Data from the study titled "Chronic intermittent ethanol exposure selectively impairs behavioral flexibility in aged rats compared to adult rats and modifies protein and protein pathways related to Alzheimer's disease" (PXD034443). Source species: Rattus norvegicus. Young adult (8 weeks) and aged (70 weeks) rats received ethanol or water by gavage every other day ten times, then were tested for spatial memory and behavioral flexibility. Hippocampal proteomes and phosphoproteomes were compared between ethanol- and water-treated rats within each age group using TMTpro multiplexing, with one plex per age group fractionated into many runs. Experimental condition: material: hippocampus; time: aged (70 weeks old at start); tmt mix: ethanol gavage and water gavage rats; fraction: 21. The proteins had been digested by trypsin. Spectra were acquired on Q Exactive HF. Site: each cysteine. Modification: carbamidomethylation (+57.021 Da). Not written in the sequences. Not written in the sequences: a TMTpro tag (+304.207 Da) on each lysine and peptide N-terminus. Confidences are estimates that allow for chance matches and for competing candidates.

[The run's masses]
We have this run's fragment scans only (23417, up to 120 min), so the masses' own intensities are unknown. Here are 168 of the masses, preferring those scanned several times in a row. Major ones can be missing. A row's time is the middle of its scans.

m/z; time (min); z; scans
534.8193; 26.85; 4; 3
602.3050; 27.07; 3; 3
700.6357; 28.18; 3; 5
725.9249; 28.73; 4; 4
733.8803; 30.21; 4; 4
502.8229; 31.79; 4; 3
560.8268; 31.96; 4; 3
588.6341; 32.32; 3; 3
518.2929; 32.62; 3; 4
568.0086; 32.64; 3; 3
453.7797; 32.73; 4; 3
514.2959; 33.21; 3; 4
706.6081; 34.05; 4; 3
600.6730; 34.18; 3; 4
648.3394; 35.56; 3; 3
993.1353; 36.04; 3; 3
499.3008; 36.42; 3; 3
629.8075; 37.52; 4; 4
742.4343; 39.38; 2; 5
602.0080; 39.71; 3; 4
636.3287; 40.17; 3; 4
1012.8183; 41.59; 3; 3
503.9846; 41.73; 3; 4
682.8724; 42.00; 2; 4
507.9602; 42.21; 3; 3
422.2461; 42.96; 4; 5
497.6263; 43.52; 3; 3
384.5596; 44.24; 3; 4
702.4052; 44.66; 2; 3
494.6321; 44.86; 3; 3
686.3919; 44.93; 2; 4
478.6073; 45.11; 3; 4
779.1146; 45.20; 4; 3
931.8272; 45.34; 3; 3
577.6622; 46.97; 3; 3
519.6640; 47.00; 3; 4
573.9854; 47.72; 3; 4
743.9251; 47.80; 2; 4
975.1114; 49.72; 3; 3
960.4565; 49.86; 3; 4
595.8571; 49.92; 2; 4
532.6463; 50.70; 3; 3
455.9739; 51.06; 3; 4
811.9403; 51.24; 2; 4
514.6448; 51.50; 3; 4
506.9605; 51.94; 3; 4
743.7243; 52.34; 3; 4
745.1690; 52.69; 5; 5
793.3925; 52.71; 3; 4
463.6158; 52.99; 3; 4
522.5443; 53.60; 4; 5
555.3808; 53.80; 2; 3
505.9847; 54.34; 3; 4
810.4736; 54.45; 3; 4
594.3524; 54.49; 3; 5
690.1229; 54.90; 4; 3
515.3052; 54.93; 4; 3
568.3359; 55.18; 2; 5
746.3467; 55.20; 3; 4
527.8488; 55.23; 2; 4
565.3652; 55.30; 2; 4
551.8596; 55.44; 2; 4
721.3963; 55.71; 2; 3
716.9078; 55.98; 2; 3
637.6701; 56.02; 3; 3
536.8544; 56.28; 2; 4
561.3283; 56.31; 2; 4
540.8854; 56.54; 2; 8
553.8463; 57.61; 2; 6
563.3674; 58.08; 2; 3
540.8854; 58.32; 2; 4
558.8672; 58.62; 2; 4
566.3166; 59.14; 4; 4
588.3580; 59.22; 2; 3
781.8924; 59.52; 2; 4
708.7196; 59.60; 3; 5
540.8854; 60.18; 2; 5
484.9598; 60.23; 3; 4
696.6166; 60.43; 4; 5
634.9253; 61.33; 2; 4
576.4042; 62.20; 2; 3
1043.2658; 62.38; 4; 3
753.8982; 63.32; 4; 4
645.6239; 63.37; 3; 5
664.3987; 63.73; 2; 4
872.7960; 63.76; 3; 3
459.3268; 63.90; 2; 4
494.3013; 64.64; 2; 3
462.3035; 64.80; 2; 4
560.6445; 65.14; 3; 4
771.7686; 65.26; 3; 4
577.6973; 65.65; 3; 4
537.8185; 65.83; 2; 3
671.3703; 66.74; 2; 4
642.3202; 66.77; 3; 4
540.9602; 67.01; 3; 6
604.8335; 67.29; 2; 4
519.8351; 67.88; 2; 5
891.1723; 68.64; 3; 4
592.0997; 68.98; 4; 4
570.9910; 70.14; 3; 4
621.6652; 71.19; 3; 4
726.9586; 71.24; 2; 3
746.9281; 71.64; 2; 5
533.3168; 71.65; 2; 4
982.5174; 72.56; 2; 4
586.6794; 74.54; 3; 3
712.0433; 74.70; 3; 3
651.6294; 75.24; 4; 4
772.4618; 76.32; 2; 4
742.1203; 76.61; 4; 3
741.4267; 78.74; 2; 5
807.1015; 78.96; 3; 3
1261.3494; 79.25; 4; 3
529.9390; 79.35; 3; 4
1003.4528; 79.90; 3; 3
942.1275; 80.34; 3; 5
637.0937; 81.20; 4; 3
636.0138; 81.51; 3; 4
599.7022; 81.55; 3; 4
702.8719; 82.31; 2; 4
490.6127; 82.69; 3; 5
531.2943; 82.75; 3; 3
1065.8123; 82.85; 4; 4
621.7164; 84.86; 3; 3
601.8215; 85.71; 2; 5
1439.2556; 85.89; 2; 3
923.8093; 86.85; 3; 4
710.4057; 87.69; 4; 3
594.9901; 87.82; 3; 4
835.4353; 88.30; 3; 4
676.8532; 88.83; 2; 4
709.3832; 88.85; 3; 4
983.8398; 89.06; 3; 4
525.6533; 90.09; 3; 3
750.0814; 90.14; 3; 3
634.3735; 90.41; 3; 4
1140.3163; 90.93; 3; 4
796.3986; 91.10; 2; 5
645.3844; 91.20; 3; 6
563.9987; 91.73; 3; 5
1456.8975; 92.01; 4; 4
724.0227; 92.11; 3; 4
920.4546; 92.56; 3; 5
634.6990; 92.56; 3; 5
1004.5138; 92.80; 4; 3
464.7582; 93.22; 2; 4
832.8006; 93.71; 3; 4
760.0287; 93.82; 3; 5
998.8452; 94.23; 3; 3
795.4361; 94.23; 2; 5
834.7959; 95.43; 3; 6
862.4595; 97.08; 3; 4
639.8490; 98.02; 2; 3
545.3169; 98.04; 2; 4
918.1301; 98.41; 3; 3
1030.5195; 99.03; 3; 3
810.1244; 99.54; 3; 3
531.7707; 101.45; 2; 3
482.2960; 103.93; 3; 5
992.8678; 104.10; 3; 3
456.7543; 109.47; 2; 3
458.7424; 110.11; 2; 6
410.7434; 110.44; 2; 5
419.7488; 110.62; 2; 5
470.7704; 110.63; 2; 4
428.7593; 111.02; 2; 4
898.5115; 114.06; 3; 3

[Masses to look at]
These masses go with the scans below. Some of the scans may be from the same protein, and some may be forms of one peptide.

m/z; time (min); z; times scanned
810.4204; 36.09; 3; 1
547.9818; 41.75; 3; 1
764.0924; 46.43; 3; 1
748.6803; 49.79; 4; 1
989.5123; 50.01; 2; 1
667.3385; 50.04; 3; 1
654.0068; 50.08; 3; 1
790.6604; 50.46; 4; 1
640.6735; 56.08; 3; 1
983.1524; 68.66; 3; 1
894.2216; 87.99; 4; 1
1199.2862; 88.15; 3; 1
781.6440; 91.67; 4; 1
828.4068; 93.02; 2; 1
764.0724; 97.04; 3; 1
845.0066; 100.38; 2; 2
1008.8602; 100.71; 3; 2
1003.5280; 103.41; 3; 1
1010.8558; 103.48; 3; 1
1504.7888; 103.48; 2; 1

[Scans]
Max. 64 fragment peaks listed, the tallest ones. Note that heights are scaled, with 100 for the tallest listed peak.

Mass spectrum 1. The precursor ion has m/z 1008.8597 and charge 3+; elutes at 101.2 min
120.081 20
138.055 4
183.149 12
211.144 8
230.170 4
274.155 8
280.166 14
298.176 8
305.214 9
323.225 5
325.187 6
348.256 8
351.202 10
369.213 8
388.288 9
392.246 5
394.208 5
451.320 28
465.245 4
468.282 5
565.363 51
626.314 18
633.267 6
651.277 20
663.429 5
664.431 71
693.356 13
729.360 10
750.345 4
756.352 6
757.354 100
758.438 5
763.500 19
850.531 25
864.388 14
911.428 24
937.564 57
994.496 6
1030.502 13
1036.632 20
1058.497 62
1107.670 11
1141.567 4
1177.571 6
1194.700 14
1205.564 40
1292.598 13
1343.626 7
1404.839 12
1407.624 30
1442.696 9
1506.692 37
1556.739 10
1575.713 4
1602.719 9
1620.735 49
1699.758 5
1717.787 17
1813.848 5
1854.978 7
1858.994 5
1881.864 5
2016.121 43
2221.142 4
Explained peaks: 451.320 = y1 | 565.363 = y2 | 664.431 = y3 | 763.500 = y4 | 850.531 = y5 | 937.564 = y6 | 1036.632 = y7 | 1107.670 = y8 | 1194.700 = y9 | 1404.839 = y11 | 392.246 = b1 | 626.314 = b3 | 757.354 = b4 | 911.428 = b6 | 1058.497 = b7 | 1205.564 = b8 | 1292.598 = b9 | 1407.624 = b10 | 1506.692 = b11 | 1620.735 = b12 | 1717.787 = b13 | 693.356 = b4-CH4SO | 994.496 = b7-CH4SO | 1141.567 = b8-CH4SO | 1343.626 = b10-CH4SO | 1442.696 = b11-CH4SO | 1556.739 = b12-CH4SO | 1602.719 = b12-H2O | 1813.848 = b14-NH3 | 729.360 = a4 | 1030.502 = a7 | 1177.571 = a8 | 183.149 = internal PL-CO | 211.144 = internal PL | 280.166 = internal PLS-H2O | 298.176 = internal PLS | 325.187 = internal NPL | 369.213 = internal PLSA | 468.282 = internal PLSAV | 651.277 = internal PGFFSD | 120.081 = imm(F) | 305.214 = whole tag
Interpretation: SSM(ox)MPGFFSDVNPLSAVSSVVNK
Estimated confidence: 95%
Source protein: Protein piccolo (Pclo, Q9JKS6)

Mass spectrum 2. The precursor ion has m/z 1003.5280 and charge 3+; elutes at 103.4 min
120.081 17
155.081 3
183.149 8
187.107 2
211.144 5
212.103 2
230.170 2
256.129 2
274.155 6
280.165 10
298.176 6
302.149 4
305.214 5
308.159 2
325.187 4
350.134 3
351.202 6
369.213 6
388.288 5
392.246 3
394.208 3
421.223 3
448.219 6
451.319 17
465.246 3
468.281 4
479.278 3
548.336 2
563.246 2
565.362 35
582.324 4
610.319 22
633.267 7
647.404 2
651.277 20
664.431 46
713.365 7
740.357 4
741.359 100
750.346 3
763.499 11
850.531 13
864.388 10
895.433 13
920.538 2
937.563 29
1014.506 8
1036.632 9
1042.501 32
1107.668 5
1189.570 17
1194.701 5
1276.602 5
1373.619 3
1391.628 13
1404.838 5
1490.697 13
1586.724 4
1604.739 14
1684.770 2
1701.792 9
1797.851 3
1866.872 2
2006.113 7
Relative to scan 1, this peptide measures about 16.00 Da lighter. Shared peaks include that scan's y3, y4, y5, y6, y7, y8, y9 and y11. Moved by the same mass: that scan's b3 to 610.319, b4 to 741.359, b6 to 895.433, b7 to 1042.501, b8 to 1189.570.
Explained peaks: 451.319 = y1 | 565.362 = y2 | 664.431 = y3 | 763.499 = y4 | 850.531 = y5 | 937.563 = y6 | 1036.632 = y7 | 1107.668 = y8 | 1194.701 = y9 | 1404.838 = y11 | 392.246 = b1 | 479.278 = b2 | 610.319 = b3 | 741.359 = b4 | 895.433 = b6 | 1042.501 = b7 | 1189.570 = b8 | 1276.602 = b9 | 1391.628 = b10 | 1490.697 = b11 | 1604.739 = b12 | 1701.792 = b13 | 548.336 = y2-NH3 | 647.404 = y3-NH3 | 920.538 = y6-NH3 | 1373.619 = b10-H2O | 1586.724 = b12-H2O | 1684.770 = b13-NH3 | 1797.851 = b14-NH3 | 582.324 = a3 | 713.365 = a4 | 1014.506 = a7 | 155.081 = internal PG | 183.149 = internal PL-CO | 187.107 = internal VS | 211.144 = internal PL | 212.103 = internal NP | 280.165 = internal PLS-H2O | 298.176 = internal PLS | 302.149 = internal PGF | 325.187 = internal NPL | 350.134 = internal FSD | 369.213 = internal PLSA | 468.281 = internal PLSAV | 651.277 = internal PGFFSD | 120.081 = imm(F) | 305.214 = whole tag
Interpretation: SSMMPGFFSDVNPLSAVSSVVNK
Estimated confidence: 99%
Source protein: Protein piccolo (Pclo, Q9JKS6)

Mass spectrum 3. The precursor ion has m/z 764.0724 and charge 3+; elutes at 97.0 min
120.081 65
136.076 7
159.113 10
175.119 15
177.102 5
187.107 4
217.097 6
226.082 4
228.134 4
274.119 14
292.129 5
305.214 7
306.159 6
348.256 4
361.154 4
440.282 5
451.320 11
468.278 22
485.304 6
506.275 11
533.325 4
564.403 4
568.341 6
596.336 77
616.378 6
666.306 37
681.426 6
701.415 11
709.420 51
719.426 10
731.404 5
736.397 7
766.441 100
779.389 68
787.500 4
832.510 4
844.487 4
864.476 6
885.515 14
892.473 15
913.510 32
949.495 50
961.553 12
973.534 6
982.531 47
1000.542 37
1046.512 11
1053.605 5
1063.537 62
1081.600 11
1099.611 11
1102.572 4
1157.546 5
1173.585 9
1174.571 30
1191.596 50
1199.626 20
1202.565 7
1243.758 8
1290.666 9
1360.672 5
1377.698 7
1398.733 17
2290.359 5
Explained peaks: 175.119 = y1 | 306.159 = y2 | 506.275 = y4 | 666.306 = y5 | 779.389 = y6 | 892.473 = y7 | 949.495 = y8 | 1063.537 = y9 | 1191.596 = y10 | 1290.666 = y11 | 1377.698 = y12 | 468.278 = b1 | 596.336 = b2 | 709.420 = b3 | 766.441 = b4 | 913.510 = b5 | 1000.542 = b6 | 1099.611 = b7 | 1398.733 = b10 | 1046.512 = y9-NH3 | 1173.585 = y10-H2O | 1174.571 = y10-NH3 | 1360.672 = y12-NH3 | 982.531 = b6-H2O | 1081.600 = b7-H2O | 440.282 = a1 | 568.341 = a2 | 681.426 = a3 | 885.515 = a5 | 159.113 = internal SV-CO | 187.107 = internal SV | 228.134 = internal VQ | 274.119 = internal GFS-H2O | 292.129 = internal GFS | 361.154 = internal ICS | 120.081 = imm(F) | 136.076 = imm(Y) | 305.214 = whole tag
Interpretation: YQLGFSVQNGIICSLMR
Estimated confidence: 99%
Source protein: Amyloid-beta A4 precursor protein-binding family A member 1 (Apba1, O35430) (or a close relative)

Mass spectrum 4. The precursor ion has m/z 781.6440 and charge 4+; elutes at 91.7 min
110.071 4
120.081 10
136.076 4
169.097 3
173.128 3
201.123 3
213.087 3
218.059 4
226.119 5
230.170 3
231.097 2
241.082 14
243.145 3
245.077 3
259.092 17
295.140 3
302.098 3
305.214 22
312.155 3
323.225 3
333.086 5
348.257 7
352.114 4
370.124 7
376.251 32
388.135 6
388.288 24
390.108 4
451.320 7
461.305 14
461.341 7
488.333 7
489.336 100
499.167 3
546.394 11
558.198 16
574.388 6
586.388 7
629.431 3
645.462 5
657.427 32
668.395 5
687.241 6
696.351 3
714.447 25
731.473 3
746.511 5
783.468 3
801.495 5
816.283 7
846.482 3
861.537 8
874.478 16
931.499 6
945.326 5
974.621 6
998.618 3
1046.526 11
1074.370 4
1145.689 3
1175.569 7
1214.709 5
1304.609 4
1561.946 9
Explained peaks: none made
Interpretation: no peptide assigned

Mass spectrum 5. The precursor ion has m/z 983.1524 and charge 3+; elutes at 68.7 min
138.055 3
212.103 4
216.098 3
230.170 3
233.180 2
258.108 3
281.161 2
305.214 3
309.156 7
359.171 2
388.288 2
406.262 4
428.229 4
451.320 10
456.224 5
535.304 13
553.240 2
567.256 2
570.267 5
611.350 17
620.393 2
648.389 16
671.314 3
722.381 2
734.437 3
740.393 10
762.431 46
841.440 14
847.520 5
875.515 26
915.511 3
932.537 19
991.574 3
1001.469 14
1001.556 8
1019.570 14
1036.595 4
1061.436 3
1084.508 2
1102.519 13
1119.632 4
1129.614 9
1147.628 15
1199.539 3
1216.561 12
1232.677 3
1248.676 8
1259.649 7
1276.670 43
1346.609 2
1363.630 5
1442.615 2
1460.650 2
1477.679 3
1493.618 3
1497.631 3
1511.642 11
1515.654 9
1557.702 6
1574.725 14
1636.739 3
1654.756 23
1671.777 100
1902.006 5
Explained peaks: 451.320 = y1 | 611.350 = y2 | 740.393 = y3 | 841.440 = y4 | 1001.469 = y5 | 1102.519 = y6 | 1216.561 = y7 | 1363.630 = y8 | 1477.679 = y9 | 1574.725 = y10 | 1671.777 = y11 | 406.262 = b1 | 535.304 = b2 | 648.389 = b3 | 762.431 = b4 | 875.515 = b5 | 932.537 = b6 | 1019.570 = b7 | 1147.628 = b8 | 1276.670 = b9 | 722.381 = y3-H2O | 1084.508 = y6-H2O | 1199.539 = y7-NH3 | 1346.609 = y8-NH3 | 1460.650 = y9-NH3 | 1557.702 = y10-NH3 | 1654.756 = y11-NH3 | 915.511 = b6-NH3 | 1001.556 = b7-H2O | 1129.614 = b8-H2O | 1259.649 = b9-NH3 | 620.393 = a3 | 734.437 = a4 | 847.520 = a5 | 991.574 = a7 | 1119.632 = a8 | 1248.676 = a9 | 212.103 = internal PN | 216.098 = internal SQ | 258.108 = internal QE | 309.156 = internal PPN | 359.171 = internal PNF | 456.224 = internal PPNF | 570.267 = internal PPNFN | 671.314 = internal PPNFNT | 305.214 = whole tag
Interpretation: TELNLGSQEPPNFNTCTECK
Estimated confidence: 99%
Source protein: Protein piccolo (Pclo, Q9JKS6)

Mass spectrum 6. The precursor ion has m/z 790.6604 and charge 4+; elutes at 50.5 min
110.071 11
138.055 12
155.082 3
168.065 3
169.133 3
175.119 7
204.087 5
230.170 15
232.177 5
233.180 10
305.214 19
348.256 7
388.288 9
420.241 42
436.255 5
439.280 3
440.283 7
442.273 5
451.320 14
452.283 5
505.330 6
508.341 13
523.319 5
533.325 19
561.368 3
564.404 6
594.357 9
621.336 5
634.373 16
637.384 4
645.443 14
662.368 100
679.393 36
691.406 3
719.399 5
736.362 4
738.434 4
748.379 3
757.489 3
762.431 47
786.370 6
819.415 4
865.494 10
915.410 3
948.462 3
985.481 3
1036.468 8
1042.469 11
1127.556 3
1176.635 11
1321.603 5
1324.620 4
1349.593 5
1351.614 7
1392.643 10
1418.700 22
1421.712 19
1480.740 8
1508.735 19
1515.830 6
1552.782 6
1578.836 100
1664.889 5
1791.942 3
Explained peaks: 451.320 = y1 | 508.341 = y2 | 637.384 = y3 | 738.434 = y4 | 748.379 = y12²⁺ | 436.255 = b1 | 621.336 = b3 | 736.362 = b4 | 1036.468 = b7 | 1664.889 = b10 | 305.214 = whole tag
Interpretation: MGQN(deam)GQDPVKQPGMGATDTEGK
Estimated confidence: 90%
Source protein: Protein piccolo (Pclo, Q9JKS6)

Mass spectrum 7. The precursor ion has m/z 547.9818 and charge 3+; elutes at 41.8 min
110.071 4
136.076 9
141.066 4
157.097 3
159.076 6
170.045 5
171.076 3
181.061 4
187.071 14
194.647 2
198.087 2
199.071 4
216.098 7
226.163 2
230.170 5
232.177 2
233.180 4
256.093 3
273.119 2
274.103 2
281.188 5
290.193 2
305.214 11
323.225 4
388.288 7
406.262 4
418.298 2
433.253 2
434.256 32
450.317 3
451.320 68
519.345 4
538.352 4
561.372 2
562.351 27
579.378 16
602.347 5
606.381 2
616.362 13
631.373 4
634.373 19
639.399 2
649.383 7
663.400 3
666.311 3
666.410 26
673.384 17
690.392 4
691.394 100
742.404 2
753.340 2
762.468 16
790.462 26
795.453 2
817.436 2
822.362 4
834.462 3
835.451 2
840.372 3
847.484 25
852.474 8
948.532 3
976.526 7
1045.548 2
Explained peaks: 451.320 = y1 | 226.163 = y1²⁺ | 579.378 = y2 | 290.193 = y2²⁺ | 666.410 = y3 | 795.453 = y4 | 852.474 = y5 | 434.256 = b1 | 634.373 = b3 | 691.394 = b4 | 790.462 = b5 | 847.484 = b6 | 976.526 = b7 | 561.372 = y2-H2O | 562.351 = y2-NH3 | 649.383 = y3-NH3 | 834.462 = y5-H2O | 835.451 = y5-NH3 | 616.362 = b3-H2O | 673.384 = b4-H2O | 1045.548 = b8-H2O | 406.262 = a1 | 519.345 = a2 | 606.381 = a3 | 663.400 = a4 | 762.468 = a5 | 948.532 = a7 | 157.097 = internal GV | 159.076 = internal GE-CO | 187.071 = internal GE | 198.087 = internal SQ-H2O | 216.098 = internal SQ | 256.093 = internal GES-H2O | 274.103 = internal GES | 305.214 = whole tag
Interpretation: EISGVGESQK
Estimated confidence: 99%
Source protein: Protein piccolo (Pclo, Q9JKS6)

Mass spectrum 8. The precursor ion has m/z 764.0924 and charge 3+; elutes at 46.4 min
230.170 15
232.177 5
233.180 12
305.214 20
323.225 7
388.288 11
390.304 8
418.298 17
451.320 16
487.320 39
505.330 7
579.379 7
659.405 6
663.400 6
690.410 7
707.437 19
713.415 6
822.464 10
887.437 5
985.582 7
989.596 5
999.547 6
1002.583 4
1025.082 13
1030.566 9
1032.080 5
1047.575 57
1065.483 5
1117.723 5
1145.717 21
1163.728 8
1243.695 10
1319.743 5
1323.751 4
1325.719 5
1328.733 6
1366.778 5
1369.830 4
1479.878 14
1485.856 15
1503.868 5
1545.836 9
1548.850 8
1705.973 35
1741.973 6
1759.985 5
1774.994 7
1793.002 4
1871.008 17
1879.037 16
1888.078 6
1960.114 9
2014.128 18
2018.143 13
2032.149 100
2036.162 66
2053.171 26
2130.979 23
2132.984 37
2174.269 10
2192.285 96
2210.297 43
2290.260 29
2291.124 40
Explained peaks: 451.320 = y1 | 579.379 = y2 | 707.437 = y3 | 822.464 = y4 | 1047.575 = y6 | 1479.878 = y7 | 1705.973 = y9 | 418.298 = b1 | 1243.695 = b5 | 690.410 = y3-NH3 | 1774.994 = y10-H3PO4 | 487.320 = b2-H3PO4 | 713.415 = b4-H3PO4 | 1145.717 = b5-H3PO4 | 1485.856 = b8-H3PO4 | 1741.973 = b10-H3PO4 | 390.304 = a1 | 2290.260 = precursor | 659.405 = internal PEK | 999.547 = internal PEKPQD | 305.214 = whole tag
Interpretation: IS(ph)PEKPQDQQK
Estimated confidence: 90%
Source protein: Protein piccolo (Pclo, Q9JKS6)

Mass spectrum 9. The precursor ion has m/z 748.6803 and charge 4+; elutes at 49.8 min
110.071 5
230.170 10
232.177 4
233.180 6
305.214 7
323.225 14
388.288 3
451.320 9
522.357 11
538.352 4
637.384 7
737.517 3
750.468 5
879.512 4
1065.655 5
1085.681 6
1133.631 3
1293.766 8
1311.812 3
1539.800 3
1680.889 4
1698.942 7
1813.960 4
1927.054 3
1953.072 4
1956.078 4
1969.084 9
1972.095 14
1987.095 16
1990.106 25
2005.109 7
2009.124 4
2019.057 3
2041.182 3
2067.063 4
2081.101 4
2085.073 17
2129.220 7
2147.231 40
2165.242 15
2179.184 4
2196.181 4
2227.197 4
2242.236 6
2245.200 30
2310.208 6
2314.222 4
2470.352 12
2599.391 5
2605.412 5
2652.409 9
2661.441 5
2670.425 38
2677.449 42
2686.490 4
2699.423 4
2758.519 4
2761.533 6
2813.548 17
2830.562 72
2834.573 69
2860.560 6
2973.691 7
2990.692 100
Explained peaks: 451.320 = y1 | 522.357 = y2 | 637.384 = y3 | 750.468 = y4 | 879.512 = y5 | 1311.812 = y6 | 1698.942 = y9 | 1813.960 = y10 | 1927.054 = y11 | 737.517 = b1 | 1065.655 = b4 | 1293.766 = b6 | 1680.889 = b9 | 2242.236 = b11 | 2470.352 = b13 | 305.214 = whole tag
Interpretation: KQAELDEEEKEIDAK
Estimated confidence: 90%
Source protein: Protein piccolo (Pclo, Q9JKS6) (or a close relative)

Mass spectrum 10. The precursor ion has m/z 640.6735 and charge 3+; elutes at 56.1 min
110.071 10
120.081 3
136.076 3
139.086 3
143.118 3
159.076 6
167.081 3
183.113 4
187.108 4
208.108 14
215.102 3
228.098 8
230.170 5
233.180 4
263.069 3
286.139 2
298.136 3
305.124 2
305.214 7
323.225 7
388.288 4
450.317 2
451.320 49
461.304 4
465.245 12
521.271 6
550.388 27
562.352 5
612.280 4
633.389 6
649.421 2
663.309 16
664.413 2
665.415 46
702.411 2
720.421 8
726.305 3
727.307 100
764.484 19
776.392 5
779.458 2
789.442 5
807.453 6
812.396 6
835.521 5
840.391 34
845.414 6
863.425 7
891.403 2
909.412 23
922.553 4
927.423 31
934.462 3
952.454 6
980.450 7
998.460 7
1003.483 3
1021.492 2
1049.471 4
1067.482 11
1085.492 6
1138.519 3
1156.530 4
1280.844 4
Explained peaks: 451.320 = y1 | 550.388 = y2 | 665.415 = y3 | 764.484 = y4 | 835.521 = y5 | 922.553 = y6 | 465.245 = b1 | 612.280 = b2 | 727.307 = b3 | 840.391 = b4 | 927.423 = b5 | 998.460 = b6 | 1085.492 = b7 | 1156.530 = b8 | 663.309 = b3-CH4SO | 776.392 = b4-CH4SO | 863.425 = b5-CH4SO | 909.412 = b5-H2O | 934.462 = b6-CH4SO | 980.450 = b6-H2O | 1021.492 = b7-CH4SO | 1067.482 = b7-H2O | 1138.519 = b8-H2O | 812.396 = a4 | 159.076 = internal SA | 187.108 = internal VD-CO | 215.102 = internal VD | 263.069 = internal M(ox)D | 286.139 = internal AVD | 305.214 = whole tag
Interpretation: CM(ox)DLSASAVDVK
Estimated confidence: 99%
Source protein: a variant or close relative of Protein piccolo (Pclo, Q9JKS6)

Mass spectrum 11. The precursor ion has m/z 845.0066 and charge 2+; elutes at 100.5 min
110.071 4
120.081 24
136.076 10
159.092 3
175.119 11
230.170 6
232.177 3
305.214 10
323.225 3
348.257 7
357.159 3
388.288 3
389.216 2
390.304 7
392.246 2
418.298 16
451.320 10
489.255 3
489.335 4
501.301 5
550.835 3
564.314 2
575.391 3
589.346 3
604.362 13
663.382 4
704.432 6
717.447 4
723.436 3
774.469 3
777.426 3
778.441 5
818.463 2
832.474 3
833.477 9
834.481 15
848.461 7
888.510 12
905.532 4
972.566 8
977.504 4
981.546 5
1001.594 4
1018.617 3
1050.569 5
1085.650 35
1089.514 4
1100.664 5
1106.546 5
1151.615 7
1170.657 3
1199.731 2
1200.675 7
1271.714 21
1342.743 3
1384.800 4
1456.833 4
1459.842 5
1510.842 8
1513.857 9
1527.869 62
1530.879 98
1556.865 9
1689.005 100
Explained peaks: 175.119 = y1 | 589.346 = y5 | 972.566 = y9 | 1085.650 = y10 | 1200.675 = y11 | 1271.714 = y12 | 418.298 = b1 | 489.335 = b2 | 604.362 = b3 | 717.447 = b4 | 774.469 = b5 | 888.510 = b6 | 1001.594 = b7 | 1100.664 = b8 | 1199.731 = b9 | 390.304 = a1 | 1689.005 = precursor | 305.214 = whole tag
Interpretation: IADIGNIVVLMAR
Estimated confidence: 99%
Source protein: Amyloid-beta A4 precursor protein-binding family A member 1 (Apba1, O35430) (or a close relative)

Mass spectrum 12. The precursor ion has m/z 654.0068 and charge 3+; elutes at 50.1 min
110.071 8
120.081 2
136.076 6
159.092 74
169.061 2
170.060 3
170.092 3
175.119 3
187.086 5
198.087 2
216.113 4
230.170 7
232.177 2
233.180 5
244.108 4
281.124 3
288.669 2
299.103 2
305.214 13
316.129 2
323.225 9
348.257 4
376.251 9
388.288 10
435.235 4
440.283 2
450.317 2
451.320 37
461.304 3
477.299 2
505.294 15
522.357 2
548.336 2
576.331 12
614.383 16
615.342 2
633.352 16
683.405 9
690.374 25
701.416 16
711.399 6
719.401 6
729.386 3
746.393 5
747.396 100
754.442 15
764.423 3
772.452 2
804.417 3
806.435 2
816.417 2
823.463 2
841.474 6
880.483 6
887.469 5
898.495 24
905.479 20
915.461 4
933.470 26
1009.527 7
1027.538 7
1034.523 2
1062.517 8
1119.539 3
Explained peaks: 451.320 = y1 | 614.383 = y2 | 701.416 = y3 | 772.452 = y4 | 841.474 = y5 | 898.495 = y6 | 1027.538 = y7 | 376.251 = b1 | 505.294 = b2 | 576.331 = b3 | 633.352 = b4 | 690.374 = b5 | 747.396 = b6 | 933.470 = b7 | 1062.517 = b8 | 1119.539 = b9 | 683.405 = y3-H2O | 754.442 = y4-H2O | 823.463 = y5-H2O | 880.483 = y6-H2O | 1009.527 = y7-H2O | 615.342 = b4-H2O | 729.386 = b6-H2O | 915.461 = b7-H2O | 348.257 = a1 | 477.299 = a2 | 548.336 = a3 | 719.401 = a6 | 905.479 = a7 | 1034.523 = a8 | 198.087 = internal GS(-h2o)A | 216.113 = internal GW-CO | 244.108 = internal GW | 316.129 = internal WE | 136.076 = imm(Y) | 159.092 = imm(W) | 305.214 = whole tag
Interpretation: AEAGGGWEGS(-h2o)ASYK
Estimated confidence: 75%
Other possibilities: AEAGGGWEGSAS(-h2o)YK (confidence 10%)
The fragments leave the site open.
Source protein: WW domain-binding protein 2 (Wbp2, Q8R478)

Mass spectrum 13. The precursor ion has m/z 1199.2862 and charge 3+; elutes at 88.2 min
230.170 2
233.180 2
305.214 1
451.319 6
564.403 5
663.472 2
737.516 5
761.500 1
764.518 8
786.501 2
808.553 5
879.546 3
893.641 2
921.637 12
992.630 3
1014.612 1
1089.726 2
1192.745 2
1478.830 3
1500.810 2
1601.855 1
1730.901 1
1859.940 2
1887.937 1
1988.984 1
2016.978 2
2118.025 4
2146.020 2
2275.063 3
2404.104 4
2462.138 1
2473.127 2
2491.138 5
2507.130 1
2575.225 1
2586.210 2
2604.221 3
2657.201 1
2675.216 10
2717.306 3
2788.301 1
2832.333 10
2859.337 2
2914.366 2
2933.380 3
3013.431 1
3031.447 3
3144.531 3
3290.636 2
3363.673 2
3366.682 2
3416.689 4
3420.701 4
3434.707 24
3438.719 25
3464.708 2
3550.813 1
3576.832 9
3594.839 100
Explained peaks: 451.319 = y1 | 564.403 = y2 | 663.472 = y3 | 764.518 = y4 | 879.546 = y5 | 992.630 = y6 | 1192.745 = y8 | 1601.855 = y11 | 1730.901 = y12 | 1859.940 = y13 | 1988.984 = y14 | 2118.025 = y15 | 2507.130 = y19 | 2675.216 = y21 | 2788.301 = y22 | 2859.337 = y23 | 737.516 = b1 | 808.553 = b2 | 921.637 = b3 | 1089.726 = b5 | 1478.830 = b9 | 2275.063 = b15 | 2404.104 = b16 | 2491.138 = b17 | 2604.221 = b18 | 2717.306 = b19 | 2832.333 = b20 | 2933.380 = b21 | 2657.201 = y21-H2O | 2473.127 = b17-H2O | 2586.210 = b18-H2O | 893.641 = a3 | 305.214 = whole tag
Interpretation: KAIPAGCGDEEEEEEESILDTVLK, carrying a sodium ion in place of a proton (+21.982 Da) at an undetermined site
Estimated confidence: 90%
Source protein: Complexin-2 (Cplx2, P84087)

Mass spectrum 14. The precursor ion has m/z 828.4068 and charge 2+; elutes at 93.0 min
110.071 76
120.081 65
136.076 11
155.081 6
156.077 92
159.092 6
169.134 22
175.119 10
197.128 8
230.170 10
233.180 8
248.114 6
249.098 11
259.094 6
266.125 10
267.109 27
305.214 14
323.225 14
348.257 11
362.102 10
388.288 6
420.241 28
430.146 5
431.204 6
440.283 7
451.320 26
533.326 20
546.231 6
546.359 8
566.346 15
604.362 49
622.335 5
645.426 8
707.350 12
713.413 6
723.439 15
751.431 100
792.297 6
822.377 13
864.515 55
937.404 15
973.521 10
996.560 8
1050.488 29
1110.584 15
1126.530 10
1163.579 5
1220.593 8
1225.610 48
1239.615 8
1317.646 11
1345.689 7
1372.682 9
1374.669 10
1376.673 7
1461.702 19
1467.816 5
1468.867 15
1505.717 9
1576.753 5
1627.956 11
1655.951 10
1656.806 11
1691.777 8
Explained peaks: 156.077 = y1 | 431.204 = y3 | 546.231 = y4 | 792.297 = y6 | 420.241 = b1 | 533.326 = b2 | 604.362 = b3 | 751.431 = b4 | 864.515 = b5 | 1110.584 = b7 | 1225.610 = b8 | 1372.682 = b9 | 266.125 = y2-H2O | 267.109 = y2-NH3 | 723.439 = a4 | 362.102 = internal MDD | 110.071 = imm(H) | 120.081 = imm(F) | 305.214 = whole tag
Interpretation: DIAFIMDDFQH
Estimated confidence: 99%
Source protein: Protein piccolo (Pclo, Q9JKS6)

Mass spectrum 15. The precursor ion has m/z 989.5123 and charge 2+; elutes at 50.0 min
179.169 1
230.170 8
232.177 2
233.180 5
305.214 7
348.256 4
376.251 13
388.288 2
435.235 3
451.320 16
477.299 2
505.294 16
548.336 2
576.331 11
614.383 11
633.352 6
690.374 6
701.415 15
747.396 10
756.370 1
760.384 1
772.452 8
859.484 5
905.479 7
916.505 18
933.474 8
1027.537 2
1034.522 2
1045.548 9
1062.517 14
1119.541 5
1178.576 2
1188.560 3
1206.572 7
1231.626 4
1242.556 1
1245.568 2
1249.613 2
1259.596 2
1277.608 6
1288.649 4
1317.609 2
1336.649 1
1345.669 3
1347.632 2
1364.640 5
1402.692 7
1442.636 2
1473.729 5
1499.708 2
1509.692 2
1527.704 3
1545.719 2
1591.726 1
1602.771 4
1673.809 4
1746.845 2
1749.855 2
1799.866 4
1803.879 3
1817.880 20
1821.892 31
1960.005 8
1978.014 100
Explained peaks: 451.320 = y1 | 614.383 = y2 | 701.415 = y3 | 772.452 = y4 | 859.484 = y5 | 916.505 = y6 | 1045.548 = y7 | 1231.626 = y8 | 1288.649 = y9 | 1345.669 = y10 | 1402.692 = y11 | 1473.729 = y12 | 1602.771 = y13 | 376.251 = b1 | 505.294 = b2 | 576.331 = b3 | 633.352 = b4 | 690.374 = b5 | 747.396 = b6 | 933.474 = b7 | 1062.517 = b8 | 1119.541 = b9 | 1206.572 = b10 | 1277.608 = b11 | 1364.640 = b12 | 1527.704 = b13 | 1027.537 = y7-H2O | 1188.560 = b10-H2O | 1259.596 = b11-H2O | 1509.692 = b13-H2O | 348.256 = a1 | 477.299 = a2 | 548.336 = a3 | 905.479 = a7 | 1034.522 = a8 | 1178.576 = a10 | 1249.613 = a11 | 1336.649 = a12 | 1499.708 = a13 | 1978.014 = precursor | 305.214 = whole tag
Interpretation: AEAGGGWEGSASYK
Estimated confidence: 99%
Source protein: WW domain-binding protein 2 (Wbp2, Q8R478)

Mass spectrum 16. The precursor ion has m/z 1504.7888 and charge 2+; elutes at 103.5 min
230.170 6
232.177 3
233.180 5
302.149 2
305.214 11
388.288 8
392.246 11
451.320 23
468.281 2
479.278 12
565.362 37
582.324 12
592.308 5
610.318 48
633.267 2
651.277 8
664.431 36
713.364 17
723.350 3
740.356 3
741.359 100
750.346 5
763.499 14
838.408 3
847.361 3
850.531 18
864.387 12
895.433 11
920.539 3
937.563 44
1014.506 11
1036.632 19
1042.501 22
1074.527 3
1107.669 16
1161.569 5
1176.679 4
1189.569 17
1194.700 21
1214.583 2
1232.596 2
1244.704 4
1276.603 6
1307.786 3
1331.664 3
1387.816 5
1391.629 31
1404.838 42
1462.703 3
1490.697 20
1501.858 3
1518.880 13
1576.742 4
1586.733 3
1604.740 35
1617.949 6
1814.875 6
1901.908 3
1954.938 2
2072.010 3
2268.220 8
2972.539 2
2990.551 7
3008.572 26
Same neutral mass as scan 2, at another charge and at about the same time. The peaks in common include that scan's y3, y4, y5, y6, y7, y8, y9 and y11.
Explained peaks: 451.320 = y1 | 565.362 = y2 | 664.431 = y3 | 763.499 = y4 | 850.531 = y5 | 937.563 = y6 | 1036.632 = y7 | 1107.669 = y8 | 1194.700 = y9 | 1307.786 = y10 | 1404.838 = y11 | 1518.880 = y12 | 1617.949 = y13 | 2268.220 = y19 | 392.246 = b1 | 479.278 = b2 | 610.318 = b3 | 741.359 = b4 | 838.408 = b5 | 895.433 = b6 | 1042.501 = b7 | 1189.569 = b8 | 1276.603 = b9 | 1391.629 = b10 | 1490.697 = b11 | 1604.740 = b12 | 1814.875 = b14 | 1901.908 = b15 | 2072.010 = b17 | 920.539 = y6-NH3 | 1387.816 = y11-NH3 | 1501.858 = y12-NH3 | 592.308 = b3-H2O | 723.350 = b4-H2O | 1586.733 = b12-H2O | 1954.938 = b16-H2O | 582.324 = a3 | 713.364 = a4 | 1014.506 = a7 | 1161.569 = a8 | 1462.703 = a11 | 1576.742 = a12 | 3008.572 = precursor | 302.149 = internal PGF | 468.281 = internal PLSAV | 651.277 = internal PGFFSD | 305.214 = whole tag
Interpretation: SSMMPGFFSDVNPLSAVSSVVNK
Estimated confidence: 99%
Source protein: Protein piccolo (Pclo, Q9JKS6)

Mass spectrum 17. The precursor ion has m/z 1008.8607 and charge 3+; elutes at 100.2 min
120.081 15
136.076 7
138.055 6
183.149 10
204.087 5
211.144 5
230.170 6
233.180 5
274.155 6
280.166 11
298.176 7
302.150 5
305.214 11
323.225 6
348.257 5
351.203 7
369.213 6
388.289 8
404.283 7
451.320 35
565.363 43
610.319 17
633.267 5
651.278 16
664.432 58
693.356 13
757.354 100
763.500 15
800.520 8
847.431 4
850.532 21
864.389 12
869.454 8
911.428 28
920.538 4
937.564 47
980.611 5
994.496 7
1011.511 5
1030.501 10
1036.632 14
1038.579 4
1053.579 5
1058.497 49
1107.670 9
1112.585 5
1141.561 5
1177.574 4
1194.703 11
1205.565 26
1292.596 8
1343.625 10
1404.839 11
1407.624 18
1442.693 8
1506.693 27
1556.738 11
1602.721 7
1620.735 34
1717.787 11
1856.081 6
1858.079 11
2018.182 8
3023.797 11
Same precursor as scan 1. A modification may sit on another residue here, which would move the fragments between the two sites. Shared peaks include that scan's y3, y4, y5, y6, y7, y8, y9 and y11.
Explained peaks: 451.320 = y1 | 565.363 = y2 | 664.432 = y3 | 763.500 = y4 | 850.532 = y5 | 937.564 = y6 | 1036.632 = y7 | 1107.670 = y8 | 1194.703 = y9 | 1404.839 = y11 | 610.319 = b3 | 757.354 = b4 | 911.428 = b6 | 1058.497 = b7 | 1205.565 = b8 | 1292.596 = b9 | 1407.624 = b10 | 1506.693 = b11 | 1620.735 = b12 | 1717.787 = b13 | 920.538 = y6-NH3 | 693.356 = b4-CH4SO | 847.431 = b6-CH4SO | 994.496 = b7-CH4SO | 1141.561 = b8-CH4SO | 1343.625 = b10-CH4SO | 1442.693 = b11-CH4SO | 1556.738 = b12-CH4SO | 1602.721 = b12-H2O | 1030.501 = a7 | 1177.574 = a8 | 183.149 = internal PL-CO | 211.144 = internal PL | 280.166 = internal PLS-H2O | 298.176 = internal PLS | 302.150 = internal PGF | 369.213 = internal PLSA | 651.278 = internal PGFFSD | 120.081 = imm(F) | 305.214 = whole tag
Interpretation: SSMM(ox)PGFFSDVNPLSAVSSVVNK
Estimated confidence: 98%
Source protein: Protein piccolo (Pclo, Q9JKS6)

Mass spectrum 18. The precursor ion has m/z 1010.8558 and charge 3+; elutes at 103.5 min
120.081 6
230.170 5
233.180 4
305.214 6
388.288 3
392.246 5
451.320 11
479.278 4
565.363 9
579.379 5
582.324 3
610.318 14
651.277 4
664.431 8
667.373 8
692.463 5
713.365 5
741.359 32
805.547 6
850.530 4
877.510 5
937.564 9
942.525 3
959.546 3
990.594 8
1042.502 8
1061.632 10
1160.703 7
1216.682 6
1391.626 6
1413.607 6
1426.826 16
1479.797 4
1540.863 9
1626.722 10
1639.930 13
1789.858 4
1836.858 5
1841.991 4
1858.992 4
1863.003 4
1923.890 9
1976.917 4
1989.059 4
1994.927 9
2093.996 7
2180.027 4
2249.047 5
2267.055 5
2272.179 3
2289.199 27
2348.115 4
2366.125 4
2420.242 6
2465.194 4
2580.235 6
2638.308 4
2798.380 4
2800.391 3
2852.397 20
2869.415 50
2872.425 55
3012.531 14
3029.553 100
Explained peaks: none made
Interpretation: no reliable match

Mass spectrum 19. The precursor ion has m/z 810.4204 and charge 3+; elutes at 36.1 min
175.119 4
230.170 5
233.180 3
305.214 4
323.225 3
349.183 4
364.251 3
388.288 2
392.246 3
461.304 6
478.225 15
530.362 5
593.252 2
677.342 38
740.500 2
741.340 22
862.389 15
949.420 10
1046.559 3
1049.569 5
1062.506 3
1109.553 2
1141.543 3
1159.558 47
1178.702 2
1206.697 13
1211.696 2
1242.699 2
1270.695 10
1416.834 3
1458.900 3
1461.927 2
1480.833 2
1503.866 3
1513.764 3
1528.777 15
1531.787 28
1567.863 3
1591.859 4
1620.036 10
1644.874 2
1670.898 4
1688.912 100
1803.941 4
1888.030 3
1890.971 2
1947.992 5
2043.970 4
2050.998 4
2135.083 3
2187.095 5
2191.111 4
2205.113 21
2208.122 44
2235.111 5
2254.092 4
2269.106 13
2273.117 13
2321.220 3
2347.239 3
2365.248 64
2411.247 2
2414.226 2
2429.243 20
Explained peaks: 175.119 = y1 | 349.183 = y3 | 478.225 = y4 | 593.252 = y5 | 862.389 = y8 | 949.420 = y9 | 1062.506 = y10 | 1159.558 = y11 | 1591.859 = y12 | 1688.912 = y13 | 1803.941 = y14 | 1890.971 = y15 | 392.246 = b1 | 741.340 = b4 | 1270.695 = b6 | 1480.833 = b8 | 1567.863 = b9 | 1141.543 = y11-H2O | 1670.898 = y13-H2O | 677.342 = b4-CH4SO | 1206.697 = b6-CH4SO | 1416.834 = b8-CH4SO | 1503.866 = b9-CH4SO | 1888.030 = b13-CH4SO | 364.251 = a1 | 1242.699 = a6 | 2429.243 = precursor | 530.362 = internal PK | 740.500 = internal PKPL | 305.214 = whole tag
Interpretation: SM(ox)SDPKPLSPTADESSR
Estimated confidence: 99%
Source protein: Protein piccolo (Pclo, Q9JKS6)

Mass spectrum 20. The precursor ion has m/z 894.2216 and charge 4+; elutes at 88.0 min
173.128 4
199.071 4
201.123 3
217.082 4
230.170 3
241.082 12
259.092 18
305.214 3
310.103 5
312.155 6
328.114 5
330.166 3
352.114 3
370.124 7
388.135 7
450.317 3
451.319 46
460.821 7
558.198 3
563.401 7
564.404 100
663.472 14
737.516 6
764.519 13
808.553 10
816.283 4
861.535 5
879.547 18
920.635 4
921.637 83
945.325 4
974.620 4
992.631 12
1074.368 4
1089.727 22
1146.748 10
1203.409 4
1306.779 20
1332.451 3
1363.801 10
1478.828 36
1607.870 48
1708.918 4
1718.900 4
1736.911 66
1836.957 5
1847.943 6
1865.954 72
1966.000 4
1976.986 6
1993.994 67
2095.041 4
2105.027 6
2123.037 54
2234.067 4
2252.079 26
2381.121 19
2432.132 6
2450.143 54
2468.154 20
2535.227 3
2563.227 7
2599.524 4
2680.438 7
Compared with scan 13, the neutral mass is about 21.98 Da lighter. The peaks in common include that scan's b5, b9, y1, y2, y3, y4, y5 and y6. Moved by the same mass: scan 13's y12 to 1708.918.
Explained peaks: 451.319 = y1 | 564.404 = y2 | 663.472 = y3 | 764.519 = y4 | 879.547 = y5 | 992.631 = y6 | 1708.918 = y12 | 737.516 = b1 | 808.553 = b2 | 921.637 = b3 | 1089.727 = b5 | 1146.748 = b6 | 1306.779 = b7 | 1363.801 = b8 | 1478.828 = b9 | 1607.870 = b10 | 1736.911 = b11 | 1865.954 = b12 | 861.535 = y5-H2O | 974.620 = y6-H2O | 1718.900 = b11-H2O | 1847.943 = b12-H2O | 1976.986 = b13-H2O | 173.128 = internal SI-CO | 199.071 = internal ES-H2O | 201.123 = internal SI | 217.082 = internal ES | 241.082 = internal EE-H2O | 259.092 = internal EE | 312.155 = internal ESI-H2O | 330.166 = internal ESI | 370.124 = internal EEE-H2O | 388.135 = internal EEE | 558.198 = internal PAGCGD | 305.214 = whole tag
Interpretation: KAIPAGCGDEEEEEEESILDTVLK
Estimated confidence: 99%
Source protein: Complexin-2 (Cplx2, P84087)

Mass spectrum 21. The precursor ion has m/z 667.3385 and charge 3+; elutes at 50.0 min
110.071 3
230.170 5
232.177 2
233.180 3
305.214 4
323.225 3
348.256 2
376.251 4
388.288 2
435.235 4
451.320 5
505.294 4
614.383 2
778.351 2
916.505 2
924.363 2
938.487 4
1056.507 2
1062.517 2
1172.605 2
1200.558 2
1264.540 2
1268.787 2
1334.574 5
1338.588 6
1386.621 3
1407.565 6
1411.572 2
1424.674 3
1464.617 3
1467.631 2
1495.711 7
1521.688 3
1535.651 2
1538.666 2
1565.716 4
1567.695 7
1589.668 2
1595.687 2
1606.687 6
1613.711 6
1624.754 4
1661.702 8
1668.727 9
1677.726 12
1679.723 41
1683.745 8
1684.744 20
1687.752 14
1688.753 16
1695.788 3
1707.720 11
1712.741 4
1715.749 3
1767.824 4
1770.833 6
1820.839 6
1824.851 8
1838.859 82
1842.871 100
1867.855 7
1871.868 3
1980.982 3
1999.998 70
Explained peaks: 451.320 = y1 | 614.383 = y2 | 916.505 = y6 | 1424.674 = y11 | 1495.711 = y12 | 1624.754 = y13 | 376.251 = b1 | 505.294 = b2 | 1386.621 = b12 | 348.256 = a1 | 1999.998 = precursor | 305.214 = whole tag
Interpretation: AEAGGGWEGSASYK and a sodium ion in place of a proton (+21.982 Da), position not fixed by the fragments
Estimated confidence: 40%
Source protein: WW domain-binding protein 2 (Wbp2, Q8R478), if the peptide is right

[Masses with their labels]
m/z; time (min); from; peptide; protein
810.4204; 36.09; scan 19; SM(ox)SDPKPLSPTADESSR; Pclo
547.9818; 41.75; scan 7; EISGVGESQK; Pclo
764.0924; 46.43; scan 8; IS(ph)PEKPQDQQK; Pclo
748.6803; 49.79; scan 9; KQAELDEEEKEIDAK; Pclo (or a close relative)
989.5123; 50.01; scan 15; AEAGGGWEGSASYK; Wbp2
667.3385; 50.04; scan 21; AEAGGGWEGSASYK with a sodium ion in place of a proton (+21.982 Da) (unlocalised) (only a guess); Wbp2, if the peptide is right
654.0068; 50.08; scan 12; AEAGGGWEGS(-h2o)ASYK (site uncertain); Wbp2
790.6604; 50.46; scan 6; MGQN(deam)GQDPVKQPGMGATDTEGK; Pclo
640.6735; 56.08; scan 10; CM(ox)DLSASAVDVK; a variant or close relative of Pclo
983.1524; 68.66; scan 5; TELNLGSQEPPNFNTCTECK; Pclo
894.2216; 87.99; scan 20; KAIPAGCGDEEEEEEESILDTVLK; Cplx2
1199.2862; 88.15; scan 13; KAIPAGCGDEEEEEEESILDTVLK + a sodium ion in place of a proton (+21.982 Da) (site open); Cplx2
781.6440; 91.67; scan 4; unknown; -
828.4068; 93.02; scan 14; DIAFIMDDFQH; Pclo
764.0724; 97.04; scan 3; YQLGFSVQNGIICSLMR; Apba1 (or a close relative)
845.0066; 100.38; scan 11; IADIGNIVVLMAR; Apba1 (or a close relative)
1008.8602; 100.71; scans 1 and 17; SSMM(ox)PGFFSDVNPLSAVSSVVNK; Pclo
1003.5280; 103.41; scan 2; SSMMPGFFSDVNPLSAVSSVVNK; Pclo
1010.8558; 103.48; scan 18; unknown; -
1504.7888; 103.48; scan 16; SSMMPGFFSDVNPLSAVSSVVNK; Pclo

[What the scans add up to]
- Scans 1, 2, 5, 6, 7, 8, 9, 10, 14, 16, 17 and 19: 9 peptides of Protein piccolo (Pclo, Q9JKS6) or of its close relatives.
- Scans 3 and 11: 2 peptides of Amyloid-beta A4 precursor protein-binding family A member 1 (Apba1, O35430). These scans cover residues 550-562 and 759-775 of its 839 residues. Each could also come from a close relative.